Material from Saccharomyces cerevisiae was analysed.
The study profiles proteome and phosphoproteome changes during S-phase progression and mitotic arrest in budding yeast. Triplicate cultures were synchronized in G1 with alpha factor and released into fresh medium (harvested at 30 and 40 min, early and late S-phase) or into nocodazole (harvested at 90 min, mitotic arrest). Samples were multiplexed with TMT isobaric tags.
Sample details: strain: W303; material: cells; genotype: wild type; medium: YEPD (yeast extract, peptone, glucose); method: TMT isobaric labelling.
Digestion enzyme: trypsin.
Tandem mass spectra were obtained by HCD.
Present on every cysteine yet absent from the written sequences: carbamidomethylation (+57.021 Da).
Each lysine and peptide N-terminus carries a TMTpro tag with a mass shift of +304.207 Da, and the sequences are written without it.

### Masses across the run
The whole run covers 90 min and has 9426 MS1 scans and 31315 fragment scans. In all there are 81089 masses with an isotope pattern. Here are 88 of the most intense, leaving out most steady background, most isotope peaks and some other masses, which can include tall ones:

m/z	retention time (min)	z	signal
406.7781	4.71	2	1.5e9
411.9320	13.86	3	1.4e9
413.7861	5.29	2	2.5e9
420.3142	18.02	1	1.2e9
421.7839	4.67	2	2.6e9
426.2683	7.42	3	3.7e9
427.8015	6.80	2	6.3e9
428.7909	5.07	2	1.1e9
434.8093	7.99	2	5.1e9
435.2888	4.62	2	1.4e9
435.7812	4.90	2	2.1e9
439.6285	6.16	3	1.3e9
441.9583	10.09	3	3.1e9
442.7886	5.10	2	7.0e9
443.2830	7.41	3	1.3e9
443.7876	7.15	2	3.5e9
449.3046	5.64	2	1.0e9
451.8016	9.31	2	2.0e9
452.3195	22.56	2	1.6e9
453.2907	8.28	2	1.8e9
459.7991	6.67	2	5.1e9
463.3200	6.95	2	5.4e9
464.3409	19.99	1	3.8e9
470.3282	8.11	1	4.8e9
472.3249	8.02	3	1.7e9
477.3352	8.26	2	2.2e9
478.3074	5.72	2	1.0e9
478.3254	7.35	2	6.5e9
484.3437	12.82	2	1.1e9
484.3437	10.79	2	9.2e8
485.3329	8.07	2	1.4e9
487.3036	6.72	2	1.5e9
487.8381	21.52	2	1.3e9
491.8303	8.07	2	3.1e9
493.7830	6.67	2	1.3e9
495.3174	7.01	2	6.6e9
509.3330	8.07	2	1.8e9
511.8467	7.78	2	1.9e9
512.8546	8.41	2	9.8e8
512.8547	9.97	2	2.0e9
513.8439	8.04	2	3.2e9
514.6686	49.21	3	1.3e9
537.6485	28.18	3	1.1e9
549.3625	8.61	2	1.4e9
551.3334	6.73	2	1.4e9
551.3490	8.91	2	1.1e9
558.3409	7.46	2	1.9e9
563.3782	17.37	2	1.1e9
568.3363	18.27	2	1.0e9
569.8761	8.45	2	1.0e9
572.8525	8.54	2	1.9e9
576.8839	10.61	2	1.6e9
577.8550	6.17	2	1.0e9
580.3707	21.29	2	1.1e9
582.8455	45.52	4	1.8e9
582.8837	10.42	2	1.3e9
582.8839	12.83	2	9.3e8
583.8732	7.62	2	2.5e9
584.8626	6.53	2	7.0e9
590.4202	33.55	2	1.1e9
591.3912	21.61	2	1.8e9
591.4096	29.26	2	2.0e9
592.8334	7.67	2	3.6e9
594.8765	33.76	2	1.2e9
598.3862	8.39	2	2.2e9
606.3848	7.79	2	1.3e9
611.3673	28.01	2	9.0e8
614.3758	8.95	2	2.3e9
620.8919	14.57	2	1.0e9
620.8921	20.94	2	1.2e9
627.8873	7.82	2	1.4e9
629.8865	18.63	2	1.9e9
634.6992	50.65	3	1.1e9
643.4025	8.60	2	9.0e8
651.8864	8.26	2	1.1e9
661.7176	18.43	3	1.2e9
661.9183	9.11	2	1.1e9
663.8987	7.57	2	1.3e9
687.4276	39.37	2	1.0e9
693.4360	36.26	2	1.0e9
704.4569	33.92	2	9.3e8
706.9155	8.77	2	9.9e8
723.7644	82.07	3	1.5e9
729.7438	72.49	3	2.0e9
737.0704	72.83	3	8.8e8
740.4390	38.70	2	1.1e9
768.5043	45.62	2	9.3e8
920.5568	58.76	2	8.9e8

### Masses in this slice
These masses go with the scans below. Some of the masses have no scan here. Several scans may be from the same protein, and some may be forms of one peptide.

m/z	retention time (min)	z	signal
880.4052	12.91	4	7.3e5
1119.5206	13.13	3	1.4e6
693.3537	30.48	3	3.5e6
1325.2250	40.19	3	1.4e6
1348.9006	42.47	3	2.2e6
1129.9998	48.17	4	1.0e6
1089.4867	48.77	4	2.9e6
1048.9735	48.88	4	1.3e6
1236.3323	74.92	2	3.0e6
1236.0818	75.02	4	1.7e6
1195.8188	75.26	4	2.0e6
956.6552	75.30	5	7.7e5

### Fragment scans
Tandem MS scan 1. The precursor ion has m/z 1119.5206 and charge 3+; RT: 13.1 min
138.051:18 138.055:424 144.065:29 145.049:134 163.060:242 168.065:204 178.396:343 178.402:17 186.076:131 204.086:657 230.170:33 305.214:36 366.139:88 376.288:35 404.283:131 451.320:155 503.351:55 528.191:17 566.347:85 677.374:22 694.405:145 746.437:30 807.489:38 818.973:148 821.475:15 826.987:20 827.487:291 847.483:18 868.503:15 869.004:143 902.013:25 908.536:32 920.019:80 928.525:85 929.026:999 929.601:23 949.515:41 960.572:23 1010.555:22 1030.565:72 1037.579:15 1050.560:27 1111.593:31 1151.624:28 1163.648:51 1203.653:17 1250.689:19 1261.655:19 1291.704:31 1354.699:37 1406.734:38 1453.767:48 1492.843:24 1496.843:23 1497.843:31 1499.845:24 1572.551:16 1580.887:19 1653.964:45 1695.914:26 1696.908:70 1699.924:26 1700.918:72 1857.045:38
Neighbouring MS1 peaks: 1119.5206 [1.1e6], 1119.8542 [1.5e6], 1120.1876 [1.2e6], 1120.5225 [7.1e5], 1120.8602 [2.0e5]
Assignment: VVN[+1702.5813]ETIQDK
Estimated confidence: 90%
Protein: Protein YGP1 (YGP1, P38616)
Peaks accounted for:
| m/z | ion |
|---|---|
| 929.026 | Y1(2+) |
| 204.086 | HexNAc |
| 138.055 | HexNAc fragment |
| 827.487 | Y0(2+) |
| 168.065 | HexNAc-2H2O |
| 451.320 | y1 |
| 694.405 | y3 |
| 186.076 | HexNAc-H2O |
| 404.283 | b1 |
| 366.139 | HexHexNAc |
| 566.347 | y2 |
| 1030.565 | Y2(2+) |
| 503.351 | b2 |
| 1653.964 | Y0 |
| 1857.045 | Y1 |
| 807.489 | y4 |
| 305.214 | cleaved tag |
| 376.288 | a1 |
| 908.536 | y5 |
| 1111.593 | Y3(2+) |
| 746.437 | b4 |
| 144.065 | HexNAc fragment |
| 1151.624 | y7 |
| 960.572 | b6 |
| 677.374 | y3-NH3 |
| 1250.689 | y8 |
| 847.483 | b5 |
| 528.191 | Hex2HexNAc |
| 1203.653 | b8 |
| 1037.579 | y6 |

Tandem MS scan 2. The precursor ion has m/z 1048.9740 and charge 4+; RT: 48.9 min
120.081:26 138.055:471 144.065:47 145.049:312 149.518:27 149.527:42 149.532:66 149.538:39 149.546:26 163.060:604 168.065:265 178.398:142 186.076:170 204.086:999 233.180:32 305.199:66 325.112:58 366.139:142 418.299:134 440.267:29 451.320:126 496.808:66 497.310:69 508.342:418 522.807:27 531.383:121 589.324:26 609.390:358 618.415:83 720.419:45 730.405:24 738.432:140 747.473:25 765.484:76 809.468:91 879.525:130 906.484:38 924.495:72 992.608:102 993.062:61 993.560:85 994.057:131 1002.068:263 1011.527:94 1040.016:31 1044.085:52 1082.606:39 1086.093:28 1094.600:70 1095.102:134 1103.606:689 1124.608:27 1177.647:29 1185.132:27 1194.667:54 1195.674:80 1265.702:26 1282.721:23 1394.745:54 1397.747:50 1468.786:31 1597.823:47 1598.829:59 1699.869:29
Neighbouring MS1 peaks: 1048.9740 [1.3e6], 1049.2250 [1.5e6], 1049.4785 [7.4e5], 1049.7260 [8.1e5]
Assignment: IISFNLSDAETGK, glycosylated (about 2189 Da of glycan, composition uncertain), taking the precursor as the M+1 isotope peak
Estimated confidence: 90%
Protein: Aminopeptidase Y (APE3, P37302)
Peaks accounted for:
| m/z | ion |
|---|---|
| 204.086 | HexNAc |
| 1103.606 | Y1(2+) |
| 138.055 | HexNAc fragment |
| 508.342 | y2 |
| 609.390 | y3 |
| 168.065 | HexNAc-2H2O |
| 1002.068 | Y0(2+) |
| 186.076 | HexNAc-H2O |
| 366.139 | HexHexNAc |
| 738.432 | y4 |
| 418.299 | b1 |
| 879.525 | b5 |
| 451.320 | y1 |
| 531.383 | b2 |
| 992.608 | b6 |
| 1011.527 | y7 |
| 809.468 | y5 |
| 618.415 | b3 |
| 765.484 | b4 |
| 924.495 | y6 |
| 305.199 | y3(2+) |
| 1394.745 | b10 |
| 1194.667 | b8 |
| 144.065 | HexNAc fragment |
| 720.419 | y4-H2O |
| 906.484 | y6-H2O |
| 1177.647 | b8-NH3 |
| 1124.608 | y8 |
| 120.081 | imm(F) |
| 1265.702 | b9 |
| 747.473 | b4-H2O |

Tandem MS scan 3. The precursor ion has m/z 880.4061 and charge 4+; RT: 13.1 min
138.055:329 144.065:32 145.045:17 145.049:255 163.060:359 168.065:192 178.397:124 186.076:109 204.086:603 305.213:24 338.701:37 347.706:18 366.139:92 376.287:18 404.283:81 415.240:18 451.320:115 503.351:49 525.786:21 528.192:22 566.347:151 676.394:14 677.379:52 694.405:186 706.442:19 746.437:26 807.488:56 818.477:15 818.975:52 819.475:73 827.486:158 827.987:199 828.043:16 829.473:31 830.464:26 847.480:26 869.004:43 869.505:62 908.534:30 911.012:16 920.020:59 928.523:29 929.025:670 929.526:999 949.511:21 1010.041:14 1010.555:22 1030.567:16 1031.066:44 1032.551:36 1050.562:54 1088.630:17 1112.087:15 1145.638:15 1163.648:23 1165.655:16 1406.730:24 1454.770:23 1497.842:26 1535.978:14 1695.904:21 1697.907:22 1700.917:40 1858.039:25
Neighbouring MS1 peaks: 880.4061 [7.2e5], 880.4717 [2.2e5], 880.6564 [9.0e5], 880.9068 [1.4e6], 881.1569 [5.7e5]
Assignment: VVN[+1864.6342]ETIQDK
Estimated confidence: 90%
Protein: Protein YGP1 (YGP1, P38616)
Peaks accounted for:
| m/z | ion |
|---|---|
| 929.526 | Y1(2+) iso1 |
| 929.025 | Y1(2+) |
| 204.086 | HexNAc |
| 138.055 | HexNAc fragment |
| 827.987 | Y0(2+) iso1 |
| 168.065 | HexNAc-2H2O |
| 694.405 | y3 |
| 827.486 | Y0(2+) |
| 566.347 | y2 |
| 451.320 | y1 |
| 186.076 | HexNAc-H2O |
| 366.139 | HexHexNAc |
| 404.283 | b1 |
| 807.488 | y4 |
| 677.379 | y3-NH3 |
| 503.351 | b2 |
| 338.701 | y3-H2O(2+) |
| 144.065 | HexNAc fragment |
| 829.473 | b5-H2O |
| 908.534 | y5 |
| 847.480 | b5 |
| 830.464 | b5-NH3 |
| 746.437 | b4 |
| 305.213 | cleaved tag |
| 528.192 | Hex2HexNAc |
| 347.706 | y3(2+) |
| 376.287 | a1 |
| 1088.630 | b7 |
| 1030.567 | Y2(2+) |
| 676.394 | y3-H2O |

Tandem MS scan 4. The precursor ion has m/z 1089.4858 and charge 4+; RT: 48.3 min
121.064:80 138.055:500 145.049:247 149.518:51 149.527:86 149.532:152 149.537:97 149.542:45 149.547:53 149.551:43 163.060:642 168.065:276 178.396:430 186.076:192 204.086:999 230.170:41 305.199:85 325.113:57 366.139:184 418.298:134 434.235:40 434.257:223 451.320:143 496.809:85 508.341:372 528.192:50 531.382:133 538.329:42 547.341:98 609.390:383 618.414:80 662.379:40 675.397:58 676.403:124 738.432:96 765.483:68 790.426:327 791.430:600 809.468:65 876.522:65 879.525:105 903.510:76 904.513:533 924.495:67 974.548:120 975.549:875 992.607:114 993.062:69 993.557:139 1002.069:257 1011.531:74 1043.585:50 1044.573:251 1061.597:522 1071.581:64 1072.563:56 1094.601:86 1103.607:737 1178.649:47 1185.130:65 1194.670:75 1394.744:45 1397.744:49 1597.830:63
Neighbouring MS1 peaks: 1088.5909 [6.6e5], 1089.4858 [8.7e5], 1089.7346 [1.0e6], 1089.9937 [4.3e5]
Assignment: IISFNLSDAETGK plus an N-glycan near 2351 Da; its composition is open, taking the precursor as the M+1 isotope peak
Estimated confidence: 90%
Protein: Aminopeptidase Y (APE3, P37302)
Peaks accounted for:
| m/z | ion |
|---|---|
| 204.086 | HexNAc |
| 1103.607 | Y1(2+) |
| 138.055 | HexNAc fragment |
| 609.390 | y3 |
| 508.341 | y2 |
| 168.065 | HexNAc-2H2O |
| 1002.069 | Y0(2+) |
| 186.076 | HexNAc-H2O |
| 366.139 | HexHexNAc |
| 451.320 | y1 |
| 418.298 | b1 |
| 531.382 | b2 |
| 992.607 | b6 |
| 879.525 | b5 |
| 738.432 | y4 |
| 305.199 | y3(2+) |
| 618.414 | b3 |
| 1194.670 | b8 |
| 1011.531 | y7 |
| 765.483 | b4 |
| 924.495 | y6 |
| 809.468 | y5 |
| 528.192 | Hex2HexNAc |
| 1394.744 | b10 |

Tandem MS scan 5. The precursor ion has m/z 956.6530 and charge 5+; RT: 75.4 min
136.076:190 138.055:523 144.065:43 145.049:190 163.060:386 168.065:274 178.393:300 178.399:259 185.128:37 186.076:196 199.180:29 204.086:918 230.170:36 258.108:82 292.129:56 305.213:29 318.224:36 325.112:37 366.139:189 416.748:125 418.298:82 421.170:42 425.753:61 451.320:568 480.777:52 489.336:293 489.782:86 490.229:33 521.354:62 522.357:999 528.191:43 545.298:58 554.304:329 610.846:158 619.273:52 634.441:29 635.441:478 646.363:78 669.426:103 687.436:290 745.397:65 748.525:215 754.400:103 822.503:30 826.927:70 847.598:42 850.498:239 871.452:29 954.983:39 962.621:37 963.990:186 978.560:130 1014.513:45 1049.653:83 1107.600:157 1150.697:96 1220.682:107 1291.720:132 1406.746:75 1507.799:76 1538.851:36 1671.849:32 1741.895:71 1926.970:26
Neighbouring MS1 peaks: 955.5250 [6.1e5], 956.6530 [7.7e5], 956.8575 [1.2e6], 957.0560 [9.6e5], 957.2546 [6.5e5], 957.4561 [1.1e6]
Assignment: unknown

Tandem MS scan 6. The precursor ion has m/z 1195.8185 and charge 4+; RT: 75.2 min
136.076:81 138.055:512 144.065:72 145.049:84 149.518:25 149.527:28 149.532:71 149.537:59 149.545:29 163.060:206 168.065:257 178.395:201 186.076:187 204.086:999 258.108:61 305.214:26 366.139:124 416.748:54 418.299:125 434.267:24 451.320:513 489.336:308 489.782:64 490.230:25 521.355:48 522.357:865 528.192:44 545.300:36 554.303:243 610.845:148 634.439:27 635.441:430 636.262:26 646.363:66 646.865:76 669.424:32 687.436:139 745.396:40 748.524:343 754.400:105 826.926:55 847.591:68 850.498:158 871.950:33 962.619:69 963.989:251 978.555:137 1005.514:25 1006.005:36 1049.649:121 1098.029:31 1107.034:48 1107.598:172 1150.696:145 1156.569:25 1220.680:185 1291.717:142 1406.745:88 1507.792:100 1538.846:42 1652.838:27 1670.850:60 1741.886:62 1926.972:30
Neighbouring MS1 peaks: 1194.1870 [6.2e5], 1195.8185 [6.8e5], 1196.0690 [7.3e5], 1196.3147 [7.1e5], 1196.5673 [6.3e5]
Assignment: none found

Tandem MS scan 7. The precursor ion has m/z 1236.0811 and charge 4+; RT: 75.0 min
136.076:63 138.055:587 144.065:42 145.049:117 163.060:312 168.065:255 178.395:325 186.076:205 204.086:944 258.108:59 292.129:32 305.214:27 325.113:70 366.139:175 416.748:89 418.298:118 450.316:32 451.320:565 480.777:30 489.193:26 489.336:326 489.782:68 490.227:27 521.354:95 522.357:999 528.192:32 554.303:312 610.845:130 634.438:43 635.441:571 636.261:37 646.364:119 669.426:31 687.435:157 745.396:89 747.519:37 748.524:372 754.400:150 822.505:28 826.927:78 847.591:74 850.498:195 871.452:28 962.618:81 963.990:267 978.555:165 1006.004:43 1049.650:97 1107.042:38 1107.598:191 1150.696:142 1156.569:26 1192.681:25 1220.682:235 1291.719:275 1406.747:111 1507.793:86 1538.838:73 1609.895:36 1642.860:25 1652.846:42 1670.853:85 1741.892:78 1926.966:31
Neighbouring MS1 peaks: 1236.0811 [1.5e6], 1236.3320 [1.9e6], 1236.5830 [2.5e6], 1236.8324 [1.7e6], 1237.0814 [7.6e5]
Assignment: LAPTYQELADTYAN[+1864.6342]ATSDVLIAK
Estimated confidence: 90%
Protein: Protein disulfide-isomerase (PDI1, P17967)
Peaks accounted for:
| m/z | ion |
|---|---|
| 522.357 | y2 |
| 204.086 | HexNAc |
| 138.055 | HexNAc fragment |
| 635.441 | y3 |
| 451.320 | y1 |
| 748.524 | y4 |
| 489.336 | b2 |
| 1291.719 | b9 |
| 168.065 | HexNAc-2H2O |
| 1220.682 | b8 |
| 186.076 | HexNAc-H2O |
| 850.498 | b5 |
| 1107.598 | b7 |
| 366.139 | HexHexNAc |
| 978.555 | b6 |
| 687.435 | b4 |
| 1150.696 | y8 |
| 418.298 | b1 |
| 1406.747 | b10 |
| 1049.650 | y7 |
| 1507.793 | b11 |
| 1670.853 | b12 |
| 962.618 | y6 |
| 1741.892 | b13 |
| 847.591 | y5 |
| 1538.838 | Y0(2+) |
| 136.076 | imm(Y) |
| 258.108 | int QE |
| 1652.846 | b12-H2O |
| 144.065 | HexNAc fragment |
| 292.129 | int YQ |
| 528.192 | Hex2HexNAc |
| 669.426 | b4-H2O |
| 1926.966 | b15 |
| 822.505 | a5 |
| 871.452 | Y2(4+) |
| 490.227 | int PTYQ |
| 305.214 | cleaved tag |
| 1192.681 | a8 |
| 1642.860 | a12 |

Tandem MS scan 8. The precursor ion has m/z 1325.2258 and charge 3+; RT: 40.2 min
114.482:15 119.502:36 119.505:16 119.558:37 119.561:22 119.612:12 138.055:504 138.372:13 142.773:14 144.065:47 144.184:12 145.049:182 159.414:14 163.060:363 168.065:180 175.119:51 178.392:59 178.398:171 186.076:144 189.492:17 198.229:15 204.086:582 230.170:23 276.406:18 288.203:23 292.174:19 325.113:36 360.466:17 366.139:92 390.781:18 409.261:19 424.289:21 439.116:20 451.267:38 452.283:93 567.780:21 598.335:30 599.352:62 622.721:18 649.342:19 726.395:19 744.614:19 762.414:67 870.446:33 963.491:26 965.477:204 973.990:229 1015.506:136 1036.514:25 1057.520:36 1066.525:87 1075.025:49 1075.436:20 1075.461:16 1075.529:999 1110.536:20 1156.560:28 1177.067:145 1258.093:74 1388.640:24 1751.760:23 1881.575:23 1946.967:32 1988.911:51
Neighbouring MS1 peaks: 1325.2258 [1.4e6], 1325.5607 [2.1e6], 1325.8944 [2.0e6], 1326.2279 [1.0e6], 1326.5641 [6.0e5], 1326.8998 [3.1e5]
Assignment: FFYSNN[+2026.6870]GSQFYIR
Estimated confidence: 90%
Protein: 1,3-beta-glucanosyltransferase GAS1 (GAS1, P22146)
Peaks accounted for:
| m/z | ion |
|---|---|
| 1075.529 | Y1(2+) |
| 204.086 | HexNAc |
| 138.055 | HexNAc fragment |
| 973.990 | Y0(2+) |
| 168.065 | HexNAc-2H2O |
| 1177.067 | Y2(2+) |
| 186.076 | HexNAc-H2O |
| 452.283 | b1 |
| 366.139 | HexHexNAc |
| 1258.093 | Y3(2+) |
| 762.414 | b3 |
| 599.352 | b2 |
| 175.119 | y1 |
| 144.065 | HexNAc fragment |
| 451.267 | y3 |
| 870.446 | y7 |
| 1946.967 | Y0 |
| 598.335 | y4 |
| 963.491 | b5 |
| 288.203 | y2 |
| 424.289 | a1 |
| 726.395 | y5 |

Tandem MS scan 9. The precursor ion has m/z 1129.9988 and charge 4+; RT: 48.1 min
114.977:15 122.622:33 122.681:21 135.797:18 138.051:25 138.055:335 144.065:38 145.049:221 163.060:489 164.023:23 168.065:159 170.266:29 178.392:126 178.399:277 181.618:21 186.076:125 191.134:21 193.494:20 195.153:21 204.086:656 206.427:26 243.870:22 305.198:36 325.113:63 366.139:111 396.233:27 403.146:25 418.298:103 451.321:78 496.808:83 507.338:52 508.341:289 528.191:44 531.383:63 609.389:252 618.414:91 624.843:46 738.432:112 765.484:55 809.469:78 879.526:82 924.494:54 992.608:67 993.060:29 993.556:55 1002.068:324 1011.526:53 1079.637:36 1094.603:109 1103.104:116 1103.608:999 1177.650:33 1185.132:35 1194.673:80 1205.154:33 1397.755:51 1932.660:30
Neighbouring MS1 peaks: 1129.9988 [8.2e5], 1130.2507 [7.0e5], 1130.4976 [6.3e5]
Assignment: IISFNLSDAETGK, glycosylated (about 2513 Da of glycan, composition uncertain), taking the precursor as the M+1 isotope peak
Estimated confidence: 90%
Protein: Aminopeptidase Y (APE3, P37302)
Peaks accounted for:
| m/z | ion |
|---|---|
| 1103.608 | Y1(2+) |
| 204.086 | HexNAc |
| 138.055 | HexNAc fragment |
| 1002.068 | Y0(2+) |
| 508.341 | y2 |
| 609.389 | y3 |
| 168.065 | HexNAc-2H2O |
| 186.076 | HexNAc-H2O |
| 738.432 | y4 |
| 366.139 | HexHexNAc |
| 418.298 | b1 |
| 618.414 | b3 |
| 879.526 | b5 |
| 1194.673 | b8 |
| 809.469 | y5 |
| 451.321 | y1 |
| 992.608 | b6 |
| 531.383 | b2 |
| 765.484 | b4 |
| 924.494 | y6 |
| 1011.526 | y7 |
| 528.191 | Hex2HexNAc |
| 144.065 | HexNAc fragment |
| 1079.637 | b7 |
| 305.198 | y3(2+) |
| 1177.650 | b8-NH3 |
| 1205.154 | Y2(2+) |
| 396.233 | y5-H2O(2+) |
| 403.146 | int SDAE |

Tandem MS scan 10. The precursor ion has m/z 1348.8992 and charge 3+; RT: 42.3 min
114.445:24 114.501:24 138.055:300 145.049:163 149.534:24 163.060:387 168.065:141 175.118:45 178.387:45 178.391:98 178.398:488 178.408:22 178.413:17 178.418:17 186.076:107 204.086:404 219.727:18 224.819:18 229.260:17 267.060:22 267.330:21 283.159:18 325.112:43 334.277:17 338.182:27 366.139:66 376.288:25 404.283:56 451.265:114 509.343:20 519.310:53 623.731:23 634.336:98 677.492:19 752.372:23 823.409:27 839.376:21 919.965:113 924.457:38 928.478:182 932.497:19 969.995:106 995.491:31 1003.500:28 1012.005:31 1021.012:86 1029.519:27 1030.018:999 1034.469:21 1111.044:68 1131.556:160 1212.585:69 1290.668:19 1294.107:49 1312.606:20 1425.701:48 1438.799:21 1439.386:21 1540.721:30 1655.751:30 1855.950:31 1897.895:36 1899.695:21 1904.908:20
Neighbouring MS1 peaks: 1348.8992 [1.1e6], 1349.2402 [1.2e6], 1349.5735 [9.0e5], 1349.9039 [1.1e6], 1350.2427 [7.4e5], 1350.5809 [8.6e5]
Assignment: VDDLN[+2188.7398]ATAWDLYR
Estimated confidence: 90%
Protein: Aminopeptidase Y (APE3, P37302)
Peaks accounted for:
| m/z | ion |
|---|---|
| 1030.018 | Y1(2+) |
| 204.086 | HexNAc |
| 138.055 | HexNAc fragment |
| 928.478 | Y0(2+) |
| 1131.556 | Y2(2+) |
| 168.065 | HexNAc-2H2O |
| 451.265 | y3 |
| 186.076 | HexNAc-H2O |
| 634.336 | b3 |
| 1212.585 | Y3(2+) |
| 366.139 | HexHexNAc |
| 404.283 | b1 |
| 519.310 | b2 |
| 175.118 | y1 |
| 924.457 | y7 |
| 995.491 | y8 |
| 1855.950 | Y0 |
| 338.182 | y2 |
| 823.409 | y6 |
| 376.288 | a1 |
| 752.372 | y5 |
| 932.497 | b6 |
| 1290.668 | b9 |

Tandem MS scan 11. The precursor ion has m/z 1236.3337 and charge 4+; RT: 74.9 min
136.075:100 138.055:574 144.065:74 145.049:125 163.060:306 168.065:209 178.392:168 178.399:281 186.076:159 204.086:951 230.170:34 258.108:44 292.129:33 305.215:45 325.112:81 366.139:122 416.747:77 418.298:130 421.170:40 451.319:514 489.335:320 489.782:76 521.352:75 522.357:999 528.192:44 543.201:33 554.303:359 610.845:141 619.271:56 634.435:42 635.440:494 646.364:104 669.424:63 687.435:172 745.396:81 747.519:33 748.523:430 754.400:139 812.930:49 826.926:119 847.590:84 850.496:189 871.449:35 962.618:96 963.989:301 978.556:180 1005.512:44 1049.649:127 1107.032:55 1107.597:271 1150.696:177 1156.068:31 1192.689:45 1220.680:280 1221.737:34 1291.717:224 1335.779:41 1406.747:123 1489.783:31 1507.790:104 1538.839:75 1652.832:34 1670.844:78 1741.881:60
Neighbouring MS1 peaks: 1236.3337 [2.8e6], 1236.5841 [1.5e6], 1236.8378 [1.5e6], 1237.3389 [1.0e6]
Assignment: unassigned

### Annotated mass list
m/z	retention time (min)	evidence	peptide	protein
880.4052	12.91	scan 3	VVN[+1864.6342]ETIQDK	YGP1
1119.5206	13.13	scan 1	VVN[+1702.5813]ETIQDK	YGP1
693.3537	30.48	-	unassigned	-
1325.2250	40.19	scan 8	FFYSNN[+2026.6870]GSQFYIR	GAS1
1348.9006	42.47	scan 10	VDDLN[+2188.7398]ATAWDLYR	APE3
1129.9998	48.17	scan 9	IISFNLSDAETGK with an N-glycan of about 2513 Da, composition not settled, taking the precursor as the M+1 isotope peak	APE3
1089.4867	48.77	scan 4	IISFNLSDAETGK, glycosylated (about 2351 Da of glycan, composition uncertain), taking the precursor as the M+1 isotope peak	APE3
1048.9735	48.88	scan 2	IISFNLSDAETGK, glycosylated (about 2189 Da of glycan, composition uncertain), taking the precursor as the M+1 isotope peak	APE3
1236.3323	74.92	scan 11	unassigned	-
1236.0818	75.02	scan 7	LAPTYQELADTYAN[+1864.6342]ATSDVLIAK	PDI1
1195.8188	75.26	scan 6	unassigned	-
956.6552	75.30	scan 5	unassigned	-

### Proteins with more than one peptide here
- Scans 2, 4, 9 and 10: 2 peptides of Aminopeptidase Y (APE3, P37302). These scans cover residues 81-93 and 146-158 of its 537 residues.